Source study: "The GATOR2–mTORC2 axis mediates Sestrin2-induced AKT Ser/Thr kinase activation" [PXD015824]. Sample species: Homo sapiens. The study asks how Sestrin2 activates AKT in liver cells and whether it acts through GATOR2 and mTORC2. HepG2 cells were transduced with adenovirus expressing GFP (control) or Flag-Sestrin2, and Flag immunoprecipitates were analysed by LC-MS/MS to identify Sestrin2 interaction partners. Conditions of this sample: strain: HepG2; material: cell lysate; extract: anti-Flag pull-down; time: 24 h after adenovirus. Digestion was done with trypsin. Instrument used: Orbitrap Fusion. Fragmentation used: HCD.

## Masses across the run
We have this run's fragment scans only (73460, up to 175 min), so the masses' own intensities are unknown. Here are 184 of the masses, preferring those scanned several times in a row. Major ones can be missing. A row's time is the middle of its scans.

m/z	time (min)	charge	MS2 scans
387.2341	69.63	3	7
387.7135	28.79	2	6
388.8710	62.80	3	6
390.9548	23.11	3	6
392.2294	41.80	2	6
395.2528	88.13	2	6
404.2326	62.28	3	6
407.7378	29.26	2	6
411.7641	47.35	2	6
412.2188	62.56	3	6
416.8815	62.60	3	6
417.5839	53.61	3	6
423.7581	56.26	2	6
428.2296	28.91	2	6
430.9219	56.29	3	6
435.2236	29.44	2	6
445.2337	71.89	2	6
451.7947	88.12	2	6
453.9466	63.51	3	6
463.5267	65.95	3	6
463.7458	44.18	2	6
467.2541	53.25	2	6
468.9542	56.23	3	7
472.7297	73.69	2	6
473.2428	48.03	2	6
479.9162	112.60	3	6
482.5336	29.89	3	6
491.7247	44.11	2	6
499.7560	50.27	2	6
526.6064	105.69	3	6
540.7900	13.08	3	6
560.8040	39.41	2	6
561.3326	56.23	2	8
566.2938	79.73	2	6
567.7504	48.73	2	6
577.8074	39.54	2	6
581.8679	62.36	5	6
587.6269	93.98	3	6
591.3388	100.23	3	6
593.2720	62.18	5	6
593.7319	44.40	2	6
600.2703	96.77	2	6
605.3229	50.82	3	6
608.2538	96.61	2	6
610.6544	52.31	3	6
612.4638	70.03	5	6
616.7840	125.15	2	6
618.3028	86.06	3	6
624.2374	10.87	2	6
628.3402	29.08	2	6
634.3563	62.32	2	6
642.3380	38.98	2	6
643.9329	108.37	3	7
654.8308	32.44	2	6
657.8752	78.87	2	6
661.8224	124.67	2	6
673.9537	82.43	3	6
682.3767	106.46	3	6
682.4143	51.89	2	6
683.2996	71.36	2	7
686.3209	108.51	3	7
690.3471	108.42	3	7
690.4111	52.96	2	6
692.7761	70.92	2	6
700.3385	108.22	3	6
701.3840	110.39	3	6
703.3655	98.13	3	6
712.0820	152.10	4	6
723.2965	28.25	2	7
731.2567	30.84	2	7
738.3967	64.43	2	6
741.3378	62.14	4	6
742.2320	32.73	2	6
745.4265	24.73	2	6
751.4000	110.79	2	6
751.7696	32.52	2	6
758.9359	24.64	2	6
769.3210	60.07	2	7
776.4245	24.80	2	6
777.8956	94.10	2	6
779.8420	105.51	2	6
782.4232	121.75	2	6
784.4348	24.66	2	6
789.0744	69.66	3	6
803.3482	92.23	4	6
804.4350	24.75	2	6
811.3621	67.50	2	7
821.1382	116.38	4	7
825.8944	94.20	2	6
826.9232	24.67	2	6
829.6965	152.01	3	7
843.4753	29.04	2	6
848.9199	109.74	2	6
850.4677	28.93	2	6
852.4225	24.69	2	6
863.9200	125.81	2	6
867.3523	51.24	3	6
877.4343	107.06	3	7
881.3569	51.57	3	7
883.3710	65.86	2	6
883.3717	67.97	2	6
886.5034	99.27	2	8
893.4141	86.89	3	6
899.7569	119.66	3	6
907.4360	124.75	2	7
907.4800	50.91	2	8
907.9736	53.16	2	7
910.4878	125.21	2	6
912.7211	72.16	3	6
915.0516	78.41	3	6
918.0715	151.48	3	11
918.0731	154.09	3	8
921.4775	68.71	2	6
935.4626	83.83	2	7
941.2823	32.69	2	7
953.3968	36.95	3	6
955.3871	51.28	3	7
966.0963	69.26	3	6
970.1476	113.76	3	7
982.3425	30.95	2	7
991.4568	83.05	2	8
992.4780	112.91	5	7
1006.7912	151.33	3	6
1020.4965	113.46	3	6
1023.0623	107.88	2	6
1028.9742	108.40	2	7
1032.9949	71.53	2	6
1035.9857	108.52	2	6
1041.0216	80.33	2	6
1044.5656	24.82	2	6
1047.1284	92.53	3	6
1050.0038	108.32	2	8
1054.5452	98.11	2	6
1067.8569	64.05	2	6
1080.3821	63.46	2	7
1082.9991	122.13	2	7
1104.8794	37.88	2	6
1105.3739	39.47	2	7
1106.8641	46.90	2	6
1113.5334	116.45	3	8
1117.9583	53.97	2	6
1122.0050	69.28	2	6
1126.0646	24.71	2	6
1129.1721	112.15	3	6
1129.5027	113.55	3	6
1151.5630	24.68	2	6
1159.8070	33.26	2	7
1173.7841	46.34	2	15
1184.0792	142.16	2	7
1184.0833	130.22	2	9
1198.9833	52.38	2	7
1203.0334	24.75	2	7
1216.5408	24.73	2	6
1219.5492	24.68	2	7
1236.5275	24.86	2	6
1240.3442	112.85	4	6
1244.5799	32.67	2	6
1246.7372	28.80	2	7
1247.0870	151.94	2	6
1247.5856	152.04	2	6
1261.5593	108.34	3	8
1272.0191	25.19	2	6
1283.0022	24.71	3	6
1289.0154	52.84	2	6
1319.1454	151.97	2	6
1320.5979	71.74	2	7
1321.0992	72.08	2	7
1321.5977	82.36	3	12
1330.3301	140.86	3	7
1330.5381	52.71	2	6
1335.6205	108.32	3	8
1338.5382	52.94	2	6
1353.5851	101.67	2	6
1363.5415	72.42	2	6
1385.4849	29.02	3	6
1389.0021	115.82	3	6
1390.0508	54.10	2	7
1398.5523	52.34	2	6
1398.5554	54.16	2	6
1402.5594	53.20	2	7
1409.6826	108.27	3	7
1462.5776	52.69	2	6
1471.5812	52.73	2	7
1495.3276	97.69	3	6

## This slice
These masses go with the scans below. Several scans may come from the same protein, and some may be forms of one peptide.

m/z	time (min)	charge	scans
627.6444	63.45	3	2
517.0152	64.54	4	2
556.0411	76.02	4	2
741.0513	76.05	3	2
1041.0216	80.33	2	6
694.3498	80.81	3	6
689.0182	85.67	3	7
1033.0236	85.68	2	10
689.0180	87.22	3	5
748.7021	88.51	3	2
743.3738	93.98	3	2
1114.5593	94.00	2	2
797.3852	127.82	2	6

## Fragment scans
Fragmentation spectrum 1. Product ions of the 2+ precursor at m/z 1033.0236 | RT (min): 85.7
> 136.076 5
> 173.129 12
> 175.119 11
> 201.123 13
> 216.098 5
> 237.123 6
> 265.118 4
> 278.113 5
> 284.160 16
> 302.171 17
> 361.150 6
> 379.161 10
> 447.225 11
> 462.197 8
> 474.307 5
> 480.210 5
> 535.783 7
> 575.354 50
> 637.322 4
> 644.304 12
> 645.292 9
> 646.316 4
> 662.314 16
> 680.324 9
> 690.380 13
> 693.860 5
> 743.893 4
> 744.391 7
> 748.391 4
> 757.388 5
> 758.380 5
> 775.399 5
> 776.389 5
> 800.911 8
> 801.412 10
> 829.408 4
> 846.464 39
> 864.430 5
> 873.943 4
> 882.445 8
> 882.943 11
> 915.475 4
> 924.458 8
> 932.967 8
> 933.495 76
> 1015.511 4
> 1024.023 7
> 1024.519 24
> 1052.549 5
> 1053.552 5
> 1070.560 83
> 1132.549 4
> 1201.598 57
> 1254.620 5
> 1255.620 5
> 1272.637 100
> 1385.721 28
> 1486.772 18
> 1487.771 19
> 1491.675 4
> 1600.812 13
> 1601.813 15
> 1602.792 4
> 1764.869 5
Possible sequences:
* SLTYNTIAMHSGVDTSVLR (confident)
Protein: Sestrin-2 (SESN2, P58004)
Peak identities: 136.08 = immonium Y; 173.13 = a2; 175.12 = y1; 201.12 = b2; 216.10 = int NT; 237.12 = int TY-28; 265.12 = int TY; 278.11 = int YN; 284.16 = b3-18; 302.17 = b3; 361.15 = int TYN-18; 379.16 = int TYN; 447.23 = b4-18; 474.31 = y4; 480.21 = int TYNT; 535.78 = y10^2+; 575.35 = y5; 662.31 = b6-18; 680.32 = b6; 690.38 = y6; 743.89 = y14^2+; 744.39 = y14^2+ iso1; 775.40 = b7-18; 776.39 = b7-17; 800.91 = y15^2+; 801.41 = y15^2+ iso1; 846.46 = y8; 882.45 = y16^2+; 882.94 = y16^2+ iso1; 924.46 = y17-17^2+; 932.97 = y17^2+; 933.50 = y9; 1024.02 = parent-18^2+; 1024.52 = parent-17^2+; 1052.55 = y10-18; 1053.55 = y10-18 iso1; 1070.56 = y10; 1132.55 = b10; 1201.60 = y11; 1254.62 = y12-18; 1255.62 = y12-17; 1272.64 = y12; 1385.72 = y13; 1486.77 = y14; 1487.77 = y14 iso1; 1600.81 = y15; 1601.81 = y15 iso1

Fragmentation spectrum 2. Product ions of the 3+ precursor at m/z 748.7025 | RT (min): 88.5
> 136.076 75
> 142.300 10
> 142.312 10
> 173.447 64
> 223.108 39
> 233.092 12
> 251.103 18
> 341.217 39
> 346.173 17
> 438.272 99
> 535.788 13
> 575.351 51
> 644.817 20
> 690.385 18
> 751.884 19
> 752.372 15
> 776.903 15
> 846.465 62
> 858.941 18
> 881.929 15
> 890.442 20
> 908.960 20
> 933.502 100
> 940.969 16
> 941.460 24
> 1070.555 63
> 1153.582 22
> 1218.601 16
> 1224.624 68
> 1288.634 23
Against scan 1, this peptide measures about 179.05 Da heavier. The peaks in common include that scan's y5, y6, y8, y9, y10 and y10^2+. Moved by the same mass, divided by the ion's charge: that scan's y15^2+ to 890.44 (y16^2+ here).
Possible sequences:
* YSLTYNTIAM[Oxidation]HSGVDTSVLR (confident)
Protein: Sestrin-2 (SESN2, P58004)
Peak identities: 136.08 = immonium Y; 223.11 = a2; 233.09 = b2-18; 251.10 = b2; 346.17 = b3-18; 535.79 = y10^2+; 575.35 = y5; 644.82 = y12^2+; 690.39 = y6; 751.88 = y14^2+; 846.47 = y8; 881.93 = y16-17^2+; 890.44 = y16^2+; 908.96 = y17-64^2+; 933.50 = y9; 940.97 = y17^2+; 1070.56 = y10; 1288.63 = y12

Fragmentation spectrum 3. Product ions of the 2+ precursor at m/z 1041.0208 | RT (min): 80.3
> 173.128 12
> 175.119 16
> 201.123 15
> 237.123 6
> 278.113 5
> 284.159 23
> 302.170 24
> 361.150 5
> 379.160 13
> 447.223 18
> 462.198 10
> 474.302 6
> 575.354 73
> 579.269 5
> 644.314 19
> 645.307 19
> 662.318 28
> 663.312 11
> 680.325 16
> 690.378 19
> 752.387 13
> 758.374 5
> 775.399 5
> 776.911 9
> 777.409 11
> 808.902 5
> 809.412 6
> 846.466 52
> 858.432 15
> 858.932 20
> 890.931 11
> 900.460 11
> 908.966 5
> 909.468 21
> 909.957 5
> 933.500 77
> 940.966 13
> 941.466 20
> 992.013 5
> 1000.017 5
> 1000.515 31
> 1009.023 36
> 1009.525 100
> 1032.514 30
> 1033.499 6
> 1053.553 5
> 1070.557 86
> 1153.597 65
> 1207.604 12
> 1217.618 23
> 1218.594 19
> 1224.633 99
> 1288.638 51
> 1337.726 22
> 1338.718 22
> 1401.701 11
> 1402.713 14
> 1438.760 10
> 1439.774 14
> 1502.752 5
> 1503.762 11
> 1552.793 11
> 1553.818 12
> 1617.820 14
Against scan 1, the neutral mass is about 15.99 Da heavier. Shared peaks include scan 1's b6, y1, y4, y5, y6, y8, y9 and y10. Shifted by that mass, divided by the ion's charge: scan 1's y12 to 1288.64, y13 to 1401.70, y14 to 1502.75, y15^2+ to 808.90, y17^2+ to 940.97.
Possible sequences:
* SLTYNTIAM[Oxidation]HSGVDTSVLR (confident)
Protein: Sestrin-2 (SESN2, P58004)
Peak identities: 173.13 = a2; 175.12 = y1; 201.12 = b2; 278.11 = int YN; 284.16 = b3-18; 302.17 = b3; 361.15 = int TYN-18; 379.16 = int TYN; 447.22 = b4-18; 474.30 = y4; 575.35 = y5; 579.27 = b5; 662.32 = b6-18; 680.33 = b6; 690.38 = y6; 775.40 = b7-18; 776.91 = y15-64^2+; 777.41 = y15-64^2+ iso1; 808.90 = y15^2+; 846.47 = y8; 908.97 = y17-64^2+; 933.50 = y9; 940.97 = y17^2+; 941.47 = y17^2+ iso1; 1009.02 = parent-64^2+; 1032.51 = parent-17^2+; 1070.56 = y10; 1153.60 = y11-64; 1224.63 = y12-64; 1288.64 = y12; 1401.70 = y13; 1402.71 = y13 iso1; 1438.76 = y14-64; 1439.77 = y14-64 iso1; 1502.75 = y14

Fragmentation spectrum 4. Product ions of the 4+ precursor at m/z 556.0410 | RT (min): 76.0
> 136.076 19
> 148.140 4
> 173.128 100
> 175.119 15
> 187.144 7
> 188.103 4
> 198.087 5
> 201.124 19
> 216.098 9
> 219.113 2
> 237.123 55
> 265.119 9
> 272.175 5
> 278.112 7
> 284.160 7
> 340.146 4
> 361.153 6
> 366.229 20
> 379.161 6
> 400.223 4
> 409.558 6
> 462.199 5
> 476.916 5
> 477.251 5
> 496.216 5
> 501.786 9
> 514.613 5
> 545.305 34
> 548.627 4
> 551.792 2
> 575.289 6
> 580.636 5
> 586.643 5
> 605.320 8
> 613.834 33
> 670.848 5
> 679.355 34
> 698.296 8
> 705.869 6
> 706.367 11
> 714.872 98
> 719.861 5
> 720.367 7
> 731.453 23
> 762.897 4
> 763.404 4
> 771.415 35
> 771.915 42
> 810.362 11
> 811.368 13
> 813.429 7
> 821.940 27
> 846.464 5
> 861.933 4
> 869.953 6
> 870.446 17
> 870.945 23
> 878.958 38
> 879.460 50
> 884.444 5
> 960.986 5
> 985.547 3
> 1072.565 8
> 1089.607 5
Against scan 1, this peptide measures about 156.10 Da heavier. Recurring here: that scan's b2 and y1. Shifted by that mass, divided by the ion's charge: scan 1's y5 to 731.45 (y6 here), y9 to 1089.61 (y10 here), y10^2+ to 613.83 (y11^2+ here), y14^2+ to 821.94 (y15^2+ here), y15^2+ to 878.96 (y16^2+ here).
Possible sequences:
* SLTYNTIAMHSGVDTSVLRR (confident)
Protein: Sestrin-2 (SESN2, P58004)
Peak identities: 136.08 = immonium Y; 173.13 = a2; 175.12 = y1; 188.10 = int NT-28; 198.09 = int NT-18; 201.12 = b2; 216.10 = int NT; 237.12 = int TY-28; 265.12 = int TY; 278.11 = int YN; 284.16 = b3-18; 340.15 = int AMH; 361.15 = int TYN-18; 366.23 = y6^2+; 379.16 = int TYN; 409.56 = y11^3+; 476.92 = y13^3+; 477.25 = y13^3+ iso1; 501.79 = y9^2+; 514.61 = y14^3+; 545.31 = y10^2+; 605.32 = y11-17^2+; 613.83 = y11^2+; 679.36 = y12^2+; 705.87 = y13-18^2+; 714.87 = y13^2+; 731.45 = y6; 762.90 = y14-17^2+; 763.40 = y14-17^2+ iso1; 771.42 = y14^2+; 771.92 = y14^2+ iso1; 813.43 = y15-17^2+; 821.94 = y15^2+; 869.95 = y16-18^2+; 870.45 = y16-17^2+; 870.95 = y16-17^2+ iso1; 878.96 = y16^2+; 879.46 = y16^2+ iso1; 985.55 = y9-17; 1072.57 = y10-17; 1089.61 = y10

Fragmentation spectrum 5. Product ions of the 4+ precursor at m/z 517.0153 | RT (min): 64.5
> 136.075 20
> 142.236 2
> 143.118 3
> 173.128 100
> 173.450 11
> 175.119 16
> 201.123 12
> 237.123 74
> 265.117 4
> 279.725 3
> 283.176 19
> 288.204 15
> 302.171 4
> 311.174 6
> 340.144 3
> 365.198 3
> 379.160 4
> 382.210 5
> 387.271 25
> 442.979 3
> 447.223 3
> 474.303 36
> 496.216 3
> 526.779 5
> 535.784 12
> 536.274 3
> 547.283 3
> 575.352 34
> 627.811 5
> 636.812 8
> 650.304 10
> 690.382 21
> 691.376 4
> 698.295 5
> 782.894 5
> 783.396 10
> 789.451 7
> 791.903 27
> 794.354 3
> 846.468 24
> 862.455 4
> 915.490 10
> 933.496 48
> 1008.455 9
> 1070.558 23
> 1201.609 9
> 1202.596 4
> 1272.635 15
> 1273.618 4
The same neutral mass as scan 1, in a different charge state, but 21 min earlier. Recurring here: scan 1's y5, y6, y8, y9, y10, y10^2+, y11 and y12.
Possible sequences:
* SLTYNTIAMHSGVDTSVLR (confident)
Protein: Sestrin-2 (SESN2, P58004)
Peak identities: 136.08 = immonium Y; 173.13 = a2; 175.12 = y1; 201.12 = b2; 237.12 = int TY-28; 265.12 = int TY; 288.20 = y2; 302.17 = b3; 340.14 = int AMH; 379.16 = int TYN; 387.27 = y3; 447.22 = b4-18; 474.30 = y4; 526.78 = y10-18^2+; 535.78 = y10^2+; 575.35 = y5; 627.81 = y12-18^2+; 636.81 = y12^2+; 690.38 = y6; 789.45 = y7; 791.90 = y15-18^2+; 846.47 = y8; 915.49 = y9-18; 933.50 = y9; 1070.56 = y10; 1201.61 = y11; 1272.64 = y12

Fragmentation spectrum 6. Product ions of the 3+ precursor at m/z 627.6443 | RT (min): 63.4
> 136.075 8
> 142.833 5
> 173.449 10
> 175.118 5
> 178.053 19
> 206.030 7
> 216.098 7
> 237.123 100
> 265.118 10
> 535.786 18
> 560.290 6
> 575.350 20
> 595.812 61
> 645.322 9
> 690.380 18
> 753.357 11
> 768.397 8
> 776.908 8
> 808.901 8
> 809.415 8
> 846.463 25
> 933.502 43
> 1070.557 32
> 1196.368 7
Relative to scan 3, the neutral mass is about 200.12 Da lighter. Recurring here: scan 3's y1, y5, y6, y8, y9, y10 and y15^2+.
Possible sequences:
* TYNTIAM[Oxidation]HSGVDTSVLR (fairly confident)
Protein: Sestrin-2 (SESN2, P58004)
Peak identities: 136.08 = immonium Y; 175.12 = y1; 216.10 = int NT; 237.12 = a2; 265.12 = b2; 535.79 = y10^2+; 575.35 = y5; 690.38 = y6; 776.91 = y15-64^2+; 808.90 = y15^2+; 846.46 = y8; 933.50 = y9; 1070.56 = y10

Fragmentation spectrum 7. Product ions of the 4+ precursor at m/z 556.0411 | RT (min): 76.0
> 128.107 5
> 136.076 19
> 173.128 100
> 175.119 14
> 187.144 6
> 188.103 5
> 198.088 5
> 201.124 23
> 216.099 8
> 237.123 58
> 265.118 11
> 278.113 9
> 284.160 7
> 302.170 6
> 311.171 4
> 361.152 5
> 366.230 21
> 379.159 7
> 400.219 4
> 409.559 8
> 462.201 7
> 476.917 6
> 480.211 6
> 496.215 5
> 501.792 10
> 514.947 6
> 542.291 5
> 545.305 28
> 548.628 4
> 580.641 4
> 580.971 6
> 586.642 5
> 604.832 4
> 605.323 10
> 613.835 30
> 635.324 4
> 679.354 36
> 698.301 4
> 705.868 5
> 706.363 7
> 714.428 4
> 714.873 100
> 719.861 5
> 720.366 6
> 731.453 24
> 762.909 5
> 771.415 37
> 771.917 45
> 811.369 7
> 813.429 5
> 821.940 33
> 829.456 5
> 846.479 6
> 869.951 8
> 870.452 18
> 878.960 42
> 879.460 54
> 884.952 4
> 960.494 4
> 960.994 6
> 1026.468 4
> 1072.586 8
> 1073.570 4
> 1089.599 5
Same precursor as scan 4 and at about the same time. The peaks in common include scan 4's y11^2+, y11^3+, y12^2+, y13^2+, y13^3+, y14^2+, y15^2+ and y16^2+.
Possible sequences:
* SLTYNTIAMHSGVDTSVLRR (confident)
Protein: Sestrin-2 (SESN2, P58004)
Peak identities: 136.08 = immonium Y; 173.13 = a2; 175.12 = y1; 188.10 = int NT-28; 198.09 = int NT-18; 201.12 = b2; 216.10 = int NT; 237.12 = int TY-28; 265.12 = int TY; 278.11 = int YN; 284.16 = b3-18; 302.17 = b3; 361.15 = int TYN-18; 366.23 = y6^2+; 379.16 = int TYN; 400.22 = int NTIA; 409.56 = y11^3+; 476.92 = y13^3+; 480.21 = int TYNT; 501.79 = y9^2+; 545.31 = y10^2+; 604.83 = y11-18^2+; 605.32 = y11-17^2+; 613.84 = y11^2+; 679.35 = y12^2+; 705.87 = y13-18^2+; 706.36 = y13-17^2+; 714.43 = y6-17; 714.87 = y13^2+; 731.45 = y6; 762.91 = y14-17^2+; 771.42 = y14^2+; 771.92 = y14^2+ iso1; 813.43 = y15-17^2+; 821.94 = y15^2+; 829.46 = y7-17; 846.48 = y7; 869.95 = y16-18^2+; 870.45 = y16-17^2+; 878.96 = y16^2+; 879.46 = y16^2+ iso1; 960.49 = y17^2+; 960.99 = y17^2+ iso1; 1089.60 = y10

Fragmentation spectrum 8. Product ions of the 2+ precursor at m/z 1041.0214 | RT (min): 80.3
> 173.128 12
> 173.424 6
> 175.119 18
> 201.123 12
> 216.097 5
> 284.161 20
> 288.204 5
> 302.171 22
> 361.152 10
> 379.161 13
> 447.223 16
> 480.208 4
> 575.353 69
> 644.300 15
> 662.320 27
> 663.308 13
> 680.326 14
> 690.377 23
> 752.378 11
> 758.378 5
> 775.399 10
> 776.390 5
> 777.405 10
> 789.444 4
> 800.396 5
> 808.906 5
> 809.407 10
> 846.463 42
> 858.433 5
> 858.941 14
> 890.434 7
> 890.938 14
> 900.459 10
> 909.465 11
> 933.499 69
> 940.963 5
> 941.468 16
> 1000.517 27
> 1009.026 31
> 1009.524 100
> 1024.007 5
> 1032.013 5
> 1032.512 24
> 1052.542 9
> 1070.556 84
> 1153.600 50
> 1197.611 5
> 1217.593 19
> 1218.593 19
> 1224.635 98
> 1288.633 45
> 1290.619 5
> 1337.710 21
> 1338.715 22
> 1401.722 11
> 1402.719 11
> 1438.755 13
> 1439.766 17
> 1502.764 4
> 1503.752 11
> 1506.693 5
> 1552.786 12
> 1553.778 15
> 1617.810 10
Same precursor as scan 3 and at about the same time. Recurring here: that scan's y8, y9, y10, y12, y13, y14, y15^2+ and y17^2+.
Possible sequences:
* SLTYNTIAM[Oxidation]HSGVDTSVLR (confident)
Protein: Sestrin-2 (SESN2, P58004)
Peak identities: 173.13 = a2; 175.12 = y1; 201.12 = b2; 216.10 = int NT; 284.16 = b3-18; 288.20 = y2; 302.17 = b3; 361.15 = int TYN-18; 379.16 = int TYN; 447.22 = b4-18; 480.21 = int TYNT; 575.35 = y5; 662.32 = b6-18; 680.33 = b6; 690.38 = y6; 775.40 = b7-18; 776.39 = b7-17; 789.44 = y7; 800.40 = y15-17^2+; 808.91 = y15^2+; 809.41 = y15^2+ iso1; 846.46 = y8; 858.43 = y16-64^2+; 890.43 = y16^2+; 890.94 = y16^2+ iso1; 933.50 = y9; 940.96 = y17^2+; 1009.03 = parent-64^2+; 1032.01 = parent-18^2+; 1032.51 = parent-17^2+; 1052.54 = y10-18; 1070.56 = y10; 1153.60 = y11-64; 1217.59 = y11; 1218.59 = y11 iso1; 1224.64 = y12-64; 1288.63 = y12; 1337.71 = y13-64; 1338.72 = y13-64 iso1; 1401.72 = y13; 1402.72 = y13 iso1; 1438.76 = y14-64; 1439.77 = y14-64 iso1; 1502.76 = y14; 1506.69 = b14

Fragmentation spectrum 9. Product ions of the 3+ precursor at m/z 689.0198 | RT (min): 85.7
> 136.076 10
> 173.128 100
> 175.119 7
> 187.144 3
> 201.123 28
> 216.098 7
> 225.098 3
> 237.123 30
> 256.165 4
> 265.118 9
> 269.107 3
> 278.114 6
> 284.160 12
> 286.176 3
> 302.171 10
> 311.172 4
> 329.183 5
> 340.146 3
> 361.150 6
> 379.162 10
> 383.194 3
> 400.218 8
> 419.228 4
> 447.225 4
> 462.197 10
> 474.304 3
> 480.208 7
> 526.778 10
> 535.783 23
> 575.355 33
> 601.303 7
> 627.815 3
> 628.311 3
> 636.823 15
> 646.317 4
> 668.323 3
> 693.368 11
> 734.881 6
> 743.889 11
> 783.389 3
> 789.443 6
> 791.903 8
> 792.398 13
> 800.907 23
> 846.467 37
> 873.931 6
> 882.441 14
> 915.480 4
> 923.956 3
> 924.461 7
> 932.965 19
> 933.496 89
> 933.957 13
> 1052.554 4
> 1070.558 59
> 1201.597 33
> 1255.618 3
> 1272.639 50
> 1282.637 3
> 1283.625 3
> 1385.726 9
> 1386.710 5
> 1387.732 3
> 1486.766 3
The same neutral mass as scan 1, at another charge and at about the same time. Shared peaks include that scan's y11, y12, y13, y14, y14^2+, y15^2+, y16^2+ and y17^2+.
Possible sequences:
* SLTYNTIAMHSGVDTSVLR (confident)
Protein: Sestrin-2 (SESN2, P58004)
Peak identities: 136.08 = immonium Y; 173.13 = a2; 175.12 = y1; 201.12 = b2; 216.10 = int NT; 225.10 = int HS; 237.12 = int TY-28; 265.12 = int TY; 269.11 = int MH; 278.11 = int YN; 284.16 = b3-18; 286.18 = int TIA; 302.17 = b3; 311.17 = int NTI-18; 329.18 = int NTI; 340.15 = int AMH; 361.15 = int TYN-18; 379.16 = int TYN; 400.22 = int NTIA; 447.23 = b4-18; 474.30 = y4; 480.21 = int TYNT; 526.78 = y10-18^2+; 535.78 = y10^2+; 575.36 = y5; 601.30 = y11^2+; 627.82 = y12-18^2+; 628.31 = y12-17^2+; 636.82 = y12^2+; 693.37 = y13^2+; 734.88 = y14-18^2+; 743.89 = y14^2+; 789.44 = y7; 791.90 = y15-18^2+; 792.40 = y15-17^2+; 800.91 = y15^2+; 846.47 = y8; 873.93 = y16-17^2+; 882.44 = y16^2+; 915.48 = y9-18; 923.96 = y17-18^2+; 924.46 = y17-17^2+; 932.97 = y17^2+; 933.50 = y9; 1052.55 = y10-18; 1070.56 = y10; 1201.60 = y11; 1255.62 = y12-17; 1272.64 = y12; 1385.73 = y13; 1486.77 = y14

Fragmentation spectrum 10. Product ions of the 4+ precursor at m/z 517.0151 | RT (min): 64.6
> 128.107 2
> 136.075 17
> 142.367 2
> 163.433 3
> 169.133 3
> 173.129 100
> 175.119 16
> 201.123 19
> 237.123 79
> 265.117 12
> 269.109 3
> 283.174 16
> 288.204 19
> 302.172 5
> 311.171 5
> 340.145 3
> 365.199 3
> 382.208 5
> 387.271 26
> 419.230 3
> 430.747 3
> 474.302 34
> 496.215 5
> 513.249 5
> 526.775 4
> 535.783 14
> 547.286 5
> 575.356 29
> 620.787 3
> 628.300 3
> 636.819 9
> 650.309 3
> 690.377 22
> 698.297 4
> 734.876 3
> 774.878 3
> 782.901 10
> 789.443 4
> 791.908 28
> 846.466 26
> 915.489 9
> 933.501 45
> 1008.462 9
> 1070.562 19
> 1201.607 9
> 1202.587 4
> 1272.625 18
The same precursor as scan 5 and at about the same time. Shared peaks include that scan's y7, y8, y9, y10, y10^2+, y11, y12 and y12^2+.
Possible sequences:
* SLTYNTIAMHSGVDTSVLR (confident)
Protein: Sestrin-2 (SESN2, P58004)
Peak identities: 136.08 = immonium Y; 173.13 = a2; 175.12 = y1; 201.12 = b2; 237.12 = int TY-28; 265.12 = int TY; 288.20 = y2; 302.17 = b3; 340.15 = int AMH; 387.27 = y3; 474.30 = y4; 526.78 = y10-18^2+; 535.78 = y10^2+; 575.36 = y5; 628.30 = y12-17^2+; 636.82 = y12^2+; 690.38 = y6; 734.88 = y14-18^2+; 789.44 = y7; 791.91 = y15-18^2+; 846.47 = y8; 915.49 = y9-18; 933.50 = y9; 1070.56 = y10; 1201.61 = y11; 1272.63 = y12

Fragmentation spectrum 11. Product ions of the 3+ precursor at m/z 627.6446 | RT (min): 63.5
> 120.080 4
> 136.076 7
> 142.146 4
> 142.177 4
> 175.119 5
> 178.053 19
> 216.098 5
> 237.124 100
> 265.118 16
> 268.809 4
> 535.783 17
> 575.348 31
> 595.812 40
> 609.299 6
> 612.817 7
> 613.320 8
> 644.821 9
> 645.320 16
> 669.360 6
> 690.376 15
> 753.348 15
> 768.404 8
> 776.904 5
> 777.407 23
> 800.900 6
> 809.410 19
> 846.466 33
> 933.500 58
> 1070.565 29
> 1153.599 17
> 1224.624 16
The same precursor as scan 6 and at about the same time. Recurring here: scan 6's b2, y1, y5, y6, y8, y9, y10 and y10^2+.
Possible sequences:
* TYNTIAM[Oxidation]HSGVDTSVLR (confident)
Protein: Sestrin-2 (SESN2, P58004)
Peak identities: 136.08 = immonium Y; 175.12 = y1; 216.10 = int NT; 237.12 = a2; 265.12 = b2; 535.78 = y10^2+; 575.35 = y5; 609.30 = y11^2+; 612.82 = y12-64^2+; 613.32 = y12-64^2+ iso1; 644.82 = y12^2+; 690.38 = y6; 846.47 = y8; 933.50 = y9; 1070.57 = y10; 1153.60 = y11-64; 1224.62 = y12-64

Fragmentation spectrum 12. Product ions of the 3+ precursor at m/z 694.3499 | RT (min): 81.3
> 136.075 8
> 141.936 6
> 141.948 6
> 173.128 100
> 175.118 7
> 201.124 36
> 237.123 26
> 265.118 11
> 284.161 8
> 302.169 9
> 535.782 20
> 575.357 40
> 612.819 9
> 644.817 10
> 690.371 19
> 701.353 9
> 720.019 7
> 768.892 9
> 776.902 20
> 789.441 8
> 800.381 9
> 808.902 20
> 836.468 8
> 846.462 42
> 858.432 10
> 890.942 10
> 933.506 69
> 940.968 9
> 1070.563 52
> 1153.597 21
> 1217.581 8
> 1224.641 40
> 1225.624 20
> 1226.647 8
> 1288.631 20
The same neutral mass as scan 8, in a different charge state. Recurring here: scan 8's y7, y8, y9, y10, y11, y12, y15^2+ and y17^2+.
Possible sequences:
* SLTYNTIAM[Oxidation]HSGVDTSVLR (confident)
Protein: Sestrin-2 (SESN2, P58004)
Peak identities: 136.08 = immonium Y; 173.13 = a2; 175.12 = y1; 201.12 = b2; 237.12 = int TY-28; 265.12 = int TY; 284.16 = b3-18; 302.17 = b3; 535.78 = y10^2+; 575.36 = y5; 612.82 = y12-64^2+; 644.82 = y12^2+; 690.37 = y6; 701.35 = y13^2+; 776.90 = y15-64^2+; 789.44 = y7; 800.38 = y15-17^2+; 808.90 = y15^2+; 846.46 = y8; 933.51 = y9; 940.97 = y17^2+; 1070.56 = y10; 1153.60 = y11-64; 1217.58 = y11; 1288.63 = y12

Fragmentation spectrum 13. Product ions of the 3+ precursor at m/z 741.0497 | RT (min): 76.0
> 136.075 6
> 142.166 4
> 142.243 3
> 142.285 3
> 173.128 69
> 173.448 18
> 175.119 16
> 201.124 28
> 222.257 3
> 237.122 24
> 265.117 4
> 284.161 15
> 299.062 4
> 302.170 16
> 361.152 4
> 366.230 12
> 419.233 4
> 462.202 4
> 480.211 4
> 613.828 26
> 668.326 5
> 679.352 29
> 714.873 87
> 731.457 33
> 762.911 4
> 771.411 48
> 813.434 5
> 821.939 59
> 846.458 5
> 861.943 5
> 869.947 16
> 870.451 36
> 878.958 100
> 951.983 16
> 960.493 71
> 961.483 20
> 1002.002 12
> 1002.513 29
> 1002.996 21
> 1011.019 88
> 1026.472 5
Same neutral mass as scan 4, at another charge and at about the same time. Recurring here: that scan's y6, y6^2+, y11^2+, y12^2+, y13^2+, y14^2+, y15^2+ and y16^2+.
Possible sequences:
* SLTYNTIAMHSGVDTSVLRR (confident)
Protein: Sestrin-2 (SESN2, P58004)
Peak identities: 136.08 = immonium Y; 173.13 = a2; 175.12 = y1; 201.12 = b2; 237.12 = int TY-28; 265.12 = int TY; 284.16 = b3-18; 302.17 = b3; 366.23 = y6^2+; 480.21 = int TYNT; 613.83 = y11^2+; 679.35 = y12^2+; 714.87 = y13^2+; 731.46 = y6; 762.91 = y14-17^2+; 771.41 = y14^2+; 813.43 = y15-17^2+; 821.94 = y15^2+; 869.95 = y16-18^2+; 870.45 = y16-17^2+; 878.96 = y16^2+; 951.98 = y17-17^2+; 960.49 = y17^2+; 1002.00 = y18-18^2+; 1002.51 = y18-17^2+; 1011.02 = y18^2+

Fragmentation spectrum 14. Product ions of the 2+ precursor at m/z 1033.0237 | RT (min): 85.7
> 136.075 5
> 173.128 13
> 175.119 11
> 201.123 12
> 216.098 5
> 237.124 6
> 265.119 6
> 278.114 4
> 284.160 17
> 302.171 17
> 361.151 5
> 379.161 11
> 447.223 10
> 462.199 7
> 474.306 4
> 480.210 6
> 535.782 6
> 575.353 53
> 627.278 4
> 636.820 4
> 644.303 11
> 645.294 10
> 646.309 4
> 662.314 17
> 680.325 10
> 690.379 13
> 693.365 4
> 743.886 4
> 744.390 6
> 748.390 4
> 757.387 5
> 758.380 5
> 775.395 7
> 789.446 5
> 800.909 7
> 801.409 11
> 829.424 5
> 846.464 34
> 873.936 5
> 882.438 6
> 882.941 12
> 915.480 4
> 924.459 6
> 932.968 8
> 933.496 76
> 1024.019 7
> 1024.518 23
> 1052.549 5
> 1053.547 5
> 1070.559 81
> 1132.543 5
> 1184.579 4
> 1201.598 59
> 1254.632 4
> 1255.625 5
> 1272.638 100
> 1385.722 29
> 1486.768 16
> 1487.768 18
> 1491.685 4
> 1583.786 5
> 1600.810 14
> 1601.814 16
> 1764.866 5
Same precursor as scan 1 and at about the same time. The peaks in common include that scan's y12, y13, y14, y14^2+, y15, y15^2+, y16^2+ and y17^2+.
Possible sequences:
* SLTYNTIAMHSGVDTSVLR (confident)
Protein: Sestrin-2 (SESN2, P58004)
Peak identities: 136.08 = immonium Y; 173.13 = a2; 175.12 = y1; 201.12 = b2; 216.10 = int NT; 237.12 = int TY-28; 265.12 = int TY; 278.11 = int YN; 284.16 = b3-18; 302.17 = b3; 361.15 = int TYN-18; 379.16 = int TYN; 447.22 = b4-18; 474.31 = y4; 480.21 = int TYNT; 535.78 = y10^2+; 575.35 = y5; 636.82 = y12^2+; 662.31 = b6-18; 680.33 = b6; 690.38 = y6; 693.37 = y13^2+; 743.89 = y14^2+; 744.39 = y14^2+ iso1; 775.40 = b7-18; 789.45 = y7; 800.91 = y15^2+; 801.41 = y15^2+ iso1; 846.46 = y8; 873.94 = y16-17^2+; 882.44 = y16^2+; 882.94 = y16^2+ iso1; 924.46 = y17-17^2+; 932.97 = y17^2+; 933.50 = y9; 1024.02 = parent-18^2+; 1024.52 = parent-17^2+; 1052.55 = y10-18; 1053.55 = y10-18 iso1; 1070.56 = y10; 1132.54 = b10; 1184.58 = y11-17; 1201.60 = y11; 1254.63 = y12-18; 1272.64 = y12; 1385.72 = y13; 1486.77 = y14; 1487.77 = y14 iso1; 1583.79 = y15-17; 1600.81 = y15; 1601.81 = y15 iso1

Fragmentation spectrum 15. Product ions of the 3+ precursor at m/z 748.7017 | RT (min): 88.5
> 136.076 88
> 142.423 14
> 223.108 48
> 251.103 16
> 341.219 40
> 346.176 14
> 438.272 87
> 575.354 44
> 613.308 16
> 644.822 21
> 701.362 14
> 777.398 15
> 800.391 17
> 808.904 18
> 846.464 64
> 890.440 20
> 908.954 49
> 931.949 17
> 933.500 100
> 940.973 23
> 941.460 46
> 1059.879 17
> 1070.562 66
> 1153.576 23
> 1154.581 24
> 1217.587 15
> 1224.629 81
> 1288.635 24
The same precursor as scan 2 and at about the same time. The peaks in common include scan 2's y5, y8, y9, y10, y12, y12^2+, y16^2+ and y17^2+.
Possible sequences:
* YSLTYNTIAM[Oxidation]HSGVDTSVLR (confident)
Protein: Sestrin-2 (SESN2, P58004)
Peak identities: 136.08 = immonium Y; 223.11 = a2; 251.10 = b2; 346.18 = b3-18; 575.35 = y5; 644.82 = y12^2+; 701.36 = y13^2+; 800.39 = y15-17^2+; 808.90 = y15^2+; 846.46 = y8; 890.44 = y16^2+; 931.95 = y17-18^2+; 933.50 = y9; 940.97 = y17^2+; 1070.56 = y10; 1217.59 = y11; 1224.63 = y12-64; 1288.64 = y12

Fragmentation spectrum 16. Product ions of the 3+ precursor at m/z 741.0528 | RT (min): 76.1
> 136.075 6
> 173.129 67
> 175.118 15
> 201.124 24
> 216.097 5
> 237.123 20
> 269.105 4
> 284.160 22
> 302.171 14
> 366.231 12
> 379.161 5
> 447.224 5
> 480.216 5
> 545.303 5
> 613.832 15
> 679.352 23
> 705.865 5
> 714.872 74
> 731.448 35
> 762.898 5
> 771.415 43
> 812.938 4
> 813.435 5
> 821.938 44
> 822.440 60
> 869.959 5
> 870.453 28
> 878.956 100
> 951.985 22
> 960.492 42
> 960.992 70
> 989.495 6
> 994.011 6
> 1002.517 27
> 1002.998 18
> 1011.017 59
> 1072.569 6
Same neutral mass as scan 7, at another charge and at about the same time. Recurring here: that scan's y10^2+, y11^2+, y12^2+, y13^2+, y14^2+, y15^2+, y16^2+ and y17^2+.
Possible sequences:
* SLTYNTIAMHSGVDTSVLRR (confident)
Protein: Sestrin-2 (SESN2, P58004)
Peak identities: 136.08 = immonium Y; 173.13 = a2; 175.12 = y1; 201.12 = b2; 216.10 = int NT; 269.11 = int MH; 284.16 = b3-18; 302.17 = b3; 366.23 = y6^2+; 379.16 = int TYN; 447.22 = b4-18; 545.30 = y10^2+; 613.83 = y11^2+; 679.35 = y12^2+; 705.87 = y13-18^2+; 714.87 = y13^2+; 731.45 = y6; 762.90 = y14-17^2+; 771.42 = y14^2+; 812.94 = y15-18^2+; 813.44 = y15-18^2+ iso1; 821.94 = y15^2+; 822.44 = y15^2+ iso1; 869.96 = y16-18^2+; 870.45 = y16-17^2+; 878.96 = y16^2+; 951.99 = y17-17^2+; 960.49 = y17^2+; 960.99 = y17^2+ iso1; 1011.02 = y18^2+; 1072.57 = y10-17

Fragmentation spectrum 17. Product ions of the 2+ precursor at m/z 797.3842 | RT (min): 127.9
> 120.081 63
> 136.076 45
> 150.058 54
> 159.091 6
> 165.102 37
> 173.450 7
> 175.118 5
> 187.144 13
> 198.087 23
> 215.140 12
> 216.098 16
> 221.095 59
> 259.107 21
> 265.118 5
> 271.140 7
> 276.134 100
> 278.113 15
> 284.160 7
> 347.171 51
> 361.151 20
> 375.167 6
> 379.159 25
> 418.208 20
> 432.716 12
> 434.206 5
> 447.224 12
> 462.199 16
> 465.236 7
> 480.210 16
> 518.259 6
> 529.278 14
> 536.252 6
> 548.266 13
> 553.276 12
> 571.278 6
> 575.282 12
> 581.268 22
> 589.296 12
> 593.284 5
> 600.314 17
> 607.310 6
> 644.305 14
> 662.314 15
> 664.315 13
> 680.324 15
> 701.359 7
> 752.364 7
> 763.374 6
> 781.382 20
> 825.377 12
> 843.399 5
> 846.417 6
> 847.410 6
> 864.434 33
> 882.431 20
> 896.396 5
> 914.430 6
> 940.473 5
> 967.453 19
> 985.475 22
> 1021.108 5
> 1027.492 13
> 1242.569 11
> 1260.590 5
Possible sequences:
* FQAAYSLTYNTIAM (confident)
Protein: Sestrin-2 (SESN2, P58004)
Peak identities: 120.08 = immonium F; 136.08 = immonium Y; 150.06 = y1; 187.14 = int LT-28; 198.09 = int NT-18; 215.14 = int LT; 216.10 = int NT; 221.10 = y2; 259.11 = b2-17; 265.12 = int TY; 271.14 = int QAA; 276.13 = b2; 278.11 = int YN; 347.17 = b3; 361.15 = int TYN-18; 379.16 = int TYN; 418.21 = b4; 434.21 = int QAAY; 465.24 = int YSLT; 480.21 = int TYNT; 553.28 = a5; 581.27 = b5; 763.37 = b7-18; 781.38 = b7; 882.43 = b8; 1027.49 = b9-18; 1242.57 = b11-18; 1260.59 = b11

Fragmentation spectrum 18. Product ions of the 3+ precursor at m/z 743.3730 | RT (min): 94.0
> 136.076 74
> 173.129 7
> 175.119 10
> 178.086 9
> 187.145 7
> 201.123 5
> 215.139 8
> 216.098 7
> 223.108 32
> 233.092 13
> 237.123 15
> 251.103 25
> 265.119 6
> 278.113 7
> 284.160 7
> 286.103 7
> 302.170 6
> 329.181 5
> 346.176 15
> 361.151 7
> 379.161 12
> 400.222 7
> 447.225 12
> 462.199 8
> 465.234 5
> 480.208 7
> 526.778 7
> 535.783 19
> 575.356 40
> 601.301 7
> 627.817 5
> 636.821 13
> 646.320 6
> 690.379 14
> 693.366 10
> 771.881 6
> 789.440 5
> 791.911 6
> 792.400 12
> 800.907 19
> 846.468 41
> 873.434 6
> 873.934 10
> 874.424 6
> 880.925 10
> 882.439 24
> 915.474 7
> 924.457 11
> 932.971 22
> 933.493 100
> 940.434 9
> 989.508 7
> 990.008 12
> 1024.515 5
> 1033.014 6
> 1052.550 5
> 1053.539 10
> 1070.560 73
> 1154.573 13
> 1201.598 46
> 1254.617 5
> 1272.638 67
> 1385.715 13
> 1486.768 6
Relative to scan 15, the neutral mass is about 15.99 Da lighter. The peaks in common include scan 15's b2, y5, y8, y9 and y10. Moved by the same mass, divided by the ion's charge: scan 15's y11 to 1201.60, y12 to 1272.64, y12^2+ to 636.82, y13^2+ to 693.37, y15^2+ to 800.91.
Possible sequences:
* YSLTYNTIAMHSGVDTSVLR (confident)
Protein: Sestrin-2 (SESN2, P58004)
Peak identities: 136.08 = immonium Y; 173.13 = int SL-28; 175.12 = y1; 187.15 = int LT-28; 201.12 = int SL; 215.14 = int LT; 216.10 = int NT; 223.11 = a2; 233.09 = b2-18; 237.12 = int TY-28; 251.10 = b2; 265.12 = int TY; 278.11 = int YN; 284.16 = int SLT-18; 302.17 = int SLT; 329.18 = int NTI; 346.18 = b3-18; 361.15 = int TYN-18; 379.16 = int TYN; 400.22 = int NTIA; 447.23 = b4-18; 465.23 = b4; 480.21 = int TYNT; 526.78 = y10-18^2+; 535.78 = y10^2+; 575.36 = y5; 601.30 = y11^2+; 627.82 = y12-18^2+; 636.82 = y12^2+; 690.38 = y6; 693.37 = y13^2+; 789.44 = y7; 791.91 = y15-18^2+; 792.40 = y15-17^2+; 800.91 = y15^2+; 846.47 = y8; 873.43 = y16-18^2+; 873.93 = y16-17^2+; 882.44 = y16^2+; 924.46 = y17-17^2+; 932.97 = y17^2+; 933.49 = y9; 989.51 = y18^2+; 990.01 = y18^2+ iso1; 1024.52 = y19-17^2+; 1033.01 = y19^2+; 1052.55 = y10-18; 1053.54 = y10-17; 1070.56 = y10; 1201.60 = y11; 1254.62 = y12-18; 1272.64 = y12; 1385.72 = y13; 1486.77 = y14

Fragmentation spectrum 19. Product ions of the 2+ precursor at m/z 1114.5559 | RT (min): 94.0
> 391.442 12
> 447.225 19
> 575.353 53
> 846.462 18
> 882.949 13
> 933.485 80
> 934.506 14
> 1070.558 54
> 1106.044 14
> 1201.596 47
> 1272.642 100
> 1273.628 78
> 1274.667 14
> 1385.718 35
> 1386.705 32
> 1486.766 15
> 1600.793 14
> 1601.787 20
Same neutral mass as scan 18, in a different charge state and at about the same time. The peaks in common include that scan's y5, y8, y9, y10, y11, y12, y13 and y14.
Possible sequences:
* YSLTYNTIAMHSGVDTSVLR (fairly confident)
Protein: Sestrin-2 (SESN2, P58004)
Peak identities: 447.23 = b4-18; 575.35 = y5; 846.46 = y8; 933.49 = y9; 1070.56 = y10; 1106.04 = parent-17^2+; 1201.60 = y11; 1272.64 = y12; 1385.72 = y13; 1486.77 = y14; 1600.79 = y15; 1601.79 = y15 iso1

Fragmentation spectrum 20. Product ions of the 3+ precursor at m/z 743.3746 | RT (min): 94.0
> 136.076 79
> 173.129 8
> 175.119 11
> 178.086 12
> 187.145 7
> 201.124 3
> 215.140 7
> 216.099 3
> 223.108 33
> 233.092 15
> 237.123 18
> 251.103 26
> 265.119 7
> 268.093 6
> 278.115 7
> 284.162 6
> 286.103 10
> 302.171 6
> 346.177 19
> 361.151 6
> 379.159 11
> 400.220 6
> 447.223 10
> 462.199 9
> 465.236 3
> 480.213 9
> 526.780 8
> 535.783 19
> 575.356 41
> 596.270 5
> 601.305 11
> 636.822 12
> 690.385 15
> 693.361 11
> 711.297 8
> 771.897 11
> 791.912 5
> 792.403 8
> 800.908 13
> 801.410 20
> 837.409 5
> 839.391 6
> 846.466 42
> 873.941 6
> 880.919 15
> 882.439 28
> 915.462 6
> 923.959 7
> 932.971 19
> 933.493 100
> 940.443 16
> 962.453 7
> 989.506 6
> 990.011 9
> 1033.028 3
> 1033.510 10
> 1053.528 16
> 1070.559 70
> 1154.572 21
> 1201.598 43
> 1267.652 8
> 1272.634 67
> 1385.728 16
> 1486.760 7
Same neutral mass as scan 19, in a different charge state and at about the same time. Shared peaks include scan 19's y5, y8, y9, y10, y11, y12, y13 and y14.
Possible sequences:
* YSLTYNTIAMHSGVDTSVLR (confident)
Protein: Sestrin-2 (SESN2, P58004)
Peak identities: 136.08 = immonium Y; 173.13 = int SL-28; 175.12 = y1; 187.15 = int LT-28; 201.12 = int SL; 215.14 = int LT; 216.10 = int NT; 223.11 = a2; 233.09 = b2-18; 237.12 = int TY-28; 251.10 = b2; 265.12 = int TY; 278.12 = int YN; 284.16 = int SLT-18; 302.17 = int SLT; 346.18 = b3-18; 361.15 = int TYN-18; 379.16 = int TYN; 400.22 = int NTIA; 447.22 = b4-18; 465.24 = b4; 480.21 = int TYNT; 526.78 = y10-18^2+; 535.78 = y10^2+; 575.36 = y5; 601.31 = y11^2+; 636.82 = y12^2+; 690.39 = y6; 693.36 = y13^2+; 791.91 = y15-18^2+; 792.40 = y15-17^2+; 800.91 = y15^2+; 801.41 = y15^2+ iso1; 846.47 = y8; 882.44 = y16^2+; 923.96 = y17-18^2+; 932.97 = y17^2+; 933.49 = y9; 962.45 = b18-17^2+; 989.51 = y18^2+; 990.01 = y18^2+ iso1; 1033.03 = y19^2+; 1053.53 = y10-17; 1070.56 = y10; 1201.60 = y11; 1272.63 = y12; 1385.73 = y13; 1486.76 = y14

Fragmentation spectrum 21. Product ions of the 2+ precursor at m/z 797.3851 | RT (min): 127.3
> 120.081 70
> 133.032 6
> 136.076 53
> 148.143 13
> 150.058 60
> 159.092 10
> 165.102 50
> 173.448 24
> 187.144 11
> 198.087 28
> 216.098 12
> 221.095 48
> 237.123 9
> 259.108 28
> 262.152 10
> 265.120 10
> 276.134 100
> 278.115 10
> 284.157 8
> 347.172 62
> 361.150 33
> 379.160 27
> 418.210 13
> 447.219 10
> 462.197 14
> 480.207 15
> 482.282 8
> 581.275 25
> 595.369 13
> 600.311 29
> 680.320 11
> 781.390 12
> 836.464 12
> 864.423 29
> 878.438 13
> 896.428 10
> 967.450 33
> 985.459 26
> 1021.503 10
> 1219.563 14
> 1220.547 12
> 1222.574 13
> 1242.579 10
The same precursor as scan 17. The peaks in common include scan 17's b2, b3, b4, b5, b7, y1 and y2.
Possible sequences:
* FQAAYSLTYNTIAM (confident)
Protein: Sestrin-2 (SESN2, P58004)
Peak identities: 120.08 = immonium F; 136.08 = immonium Y; 150.06 = y1; 198.09 = int NT-18; 216.10 = int NT; 221.10 = y2; 237.12 = int TY-28; 259.11 = b2-17; 265.12 = int TY; 276.13 = b2; 278.12 = int YN; 347.17 = b3; 361.15 = int TYN-18; 379.16 = int TYN; 418.21 = b4; 480.21 = int TYNT; 581.28 = b5; 781.39 = b7; 864.42 = b8-18; 1242.58 = b11-18

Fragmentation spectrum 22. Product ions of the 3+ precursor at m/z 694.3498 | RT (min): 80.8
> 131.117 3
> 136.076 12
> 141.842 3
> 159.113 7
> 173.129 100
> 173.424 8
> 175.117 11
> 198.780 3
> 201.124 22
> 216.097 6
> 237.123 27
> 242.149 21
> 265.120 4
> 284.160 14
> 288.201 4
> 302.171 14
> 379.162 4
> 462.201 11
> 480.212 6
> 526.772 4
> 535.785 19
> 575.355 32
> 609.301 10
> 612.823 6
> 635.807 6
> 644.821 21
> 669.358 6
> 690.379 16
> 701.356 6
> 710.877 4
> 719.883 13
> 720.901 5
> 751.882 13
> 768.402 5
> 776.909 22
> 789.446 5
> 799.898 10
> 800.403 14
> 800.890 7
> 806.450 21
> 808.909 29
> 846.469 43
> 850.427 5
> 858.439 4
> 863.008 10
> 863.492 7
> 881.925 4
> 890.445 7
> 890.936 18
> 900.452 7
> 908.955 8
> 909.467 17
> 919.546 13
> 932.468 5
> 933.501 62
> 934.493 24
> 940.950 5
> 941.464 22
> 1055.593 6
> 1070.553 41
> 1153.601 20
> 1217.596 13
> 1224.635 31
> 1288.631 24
The same precursor as scan 12. Shared peaks include that scan's y10, y10^2+, y11, y12, y12^2+, y13^2+, y15^2+ and y17^2+.
Possible sequences:
* SLTYNTIAM[Oxidation]HSGVDTSVLR (confident)
Protein: Sestrin-2 (SESN2, P58004)
Peak identities: 136.08 = immonium Y; 173.13 = a2; 175.12 = y1; 201.12 = b2; 216.10 = int NT; 237.12 = int TY-28; 265.12 = int TY; 284.16 = b3-18; 288.20 = y2; 302.17 = b3; 379.16 = int TYN; 480.21 = int TYNT; 526.77 = y10-18^2+; 535.79 = y10^2+; 575.36 = y5; 609.30 = y11^2+; 612.82 = y12-64^2+; 635.81 = y12-18^2+; 644.82 = y12^2+; 669.36 = y13-64^2+; 690.38 = y6; 701.36 = y13^2+; 719.88 = y14-64^2+; 751.88 = y14^2+; 776.91 = y15-64^2+; 789.45 = y7; 799.90 = y15-18^2+; 800.40 = y15-17^2+; 808.91 = y15^2+; 846.47 = y8; 858.44 = y16-64^2+; 881.93 = y16-17^2+; 890.45 = y16^2+; 933.50 = y9; 940.95 = y17^2+; 1070.55 = y10; 1153.60 = y11-64; 1217.60 = y11; 1224.64 = y12-64; 1288.63 = y12

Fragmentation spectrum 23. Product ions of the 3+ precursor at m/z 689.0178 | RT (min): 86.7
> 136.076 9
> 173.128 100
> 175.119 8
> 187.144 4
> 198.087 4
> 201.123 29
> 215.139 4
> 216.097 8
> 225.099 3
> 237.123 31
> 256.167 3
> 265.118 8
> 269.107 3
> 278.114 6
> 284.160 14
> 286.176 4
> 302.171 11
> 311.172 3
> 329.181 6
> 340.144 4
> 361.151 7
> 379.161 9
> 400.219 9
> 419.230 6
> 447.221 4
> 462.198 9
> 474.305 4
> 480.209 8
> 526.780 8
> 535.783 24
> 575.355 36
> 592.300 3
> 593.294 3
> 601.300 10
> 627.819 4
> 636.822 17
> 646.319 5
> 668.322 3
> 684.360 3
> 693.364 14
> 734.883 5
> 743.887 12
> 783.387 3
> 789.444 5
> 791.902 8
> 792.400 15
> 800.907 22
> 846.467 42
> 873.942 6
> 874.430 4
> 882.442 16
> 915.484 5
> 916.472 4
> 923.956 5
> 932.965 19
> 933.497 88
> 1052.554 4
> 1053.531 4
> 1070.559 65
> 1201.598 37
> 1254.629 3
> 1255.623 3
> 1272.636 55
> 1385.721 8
Same neutral mass as scan 10, in a different charge state, but 22 min later. The peaks in common include scan 10's y7, y8, y9, y10, y10^2+, y11, y12 and y12^2+.
Possible sequences:
* SLTYNTIAMHSGVDTSVLR (confident)
Protein: Sestrin-2 (SESN2, P58004)
Peak identities: 136.08 = immonium Y; 173.13 = a2; 175.12 = y1; 187.14 = int LT-28; 198.09 = int NT-18; 201.12 = b2; 215.14 = int LT; 216.10 = int NT; 225.10 = int HS; 237.12 = int TY-28; 265.12 = int TY; 269.11 = int MH; 278.11 = int YN; 284.16 = b3-18; 286.18 = int TIA; 302.17 = b3; 311.17 = int NTI-18; 329.18 = int NTI; 340.14 = int AMH; 361.15 = int TYN-18; 379.16 = int TYN; 400.22 = int NTIA; 447.22 = b4-18; 474.31 = y4; 480.21 = int TYNT; 526.78 = y10-18^2+; 535.78 = y10^2+; 575.36 = y5; 592.30 = y11-18^2+; 601.30 = y11^2+; 627.82 = y12-18^2+; 636.82 = y12^2+; 684.36 = y13-18^2+; 693.36 = y13^2+; 734.88 = y14-18^2+; 743.89 = y14^2+; 789.44 = y7; 791.90 = y15-18^2+; 792.40 = y15-17^2+; 800.91 = y15^2+; 846.47 = y8; 882.44 = y16^2+; 915.48 = y9-18; 916.47 = y9-17; 923.96 = y17-18^2+; 932.97 = y17^2+; 933.50 = y9; 1052.55 = y10-18; 1053.53 = y10-17; 1070.56 = y10; 1201.60 = y11; 1254.63 = y12-18; 1255.62 = y12-18 iso1; 1272.64 = y12; 1385.72 = y13

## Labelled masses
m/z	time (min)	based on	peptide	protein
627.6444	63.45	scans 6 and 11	TYNTIAM[Oxidation]HSGVDTSVLR	SESN2
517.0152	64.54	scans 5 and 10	SLTYNTIAMHSGVDTSVLR	SESN2
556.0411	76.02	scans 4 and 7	SLTYNTIAMHSGVDTSVLRR	SESN2
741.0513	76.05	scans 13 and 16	SLTYNTIAMHSGVDTSVLRR	SESN2
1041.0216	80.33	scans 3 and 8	SLTYNTIAM[Oxidation]HSGVDTSVLR	SESN2
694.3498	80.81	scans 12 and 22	SLTYNTIAM[Oxidation]HSGVDTSVLR	SESN2
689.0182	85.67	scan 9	SLTYNTIAMHSGVDTSVLR	SESN2
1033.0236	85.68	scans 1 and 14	SLTYNTIAMHSGVDTSVLR	SESN2
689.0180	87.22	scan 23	SLTYNTIAMHSGVDTSVLR	SESN2
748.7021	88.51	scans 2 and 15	YSLTYNTIAM[Oxidation]HSGVDTSVLR	SESN2
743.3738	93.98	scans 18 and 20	YSLTYNTIAMHSGVDTSVLR	SESN2
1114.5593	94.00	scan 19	YSLTYNTIAMHSGVDTSVLR	SESN2
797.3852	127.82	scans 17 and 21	FQAAYSLTYNTIAM	SESN2

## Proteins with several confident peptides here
- Scans 1, 2, 3, 4, 5, 6, 7, 8, 9, 10, 11, 12, 13, 14, 15, 16, 17, 18, 19, 20, 21, 22 and 23: 5 peptides of Sestrin-2 (SESN2, P58004). These scans cover residues 367-391 of its 480 residues.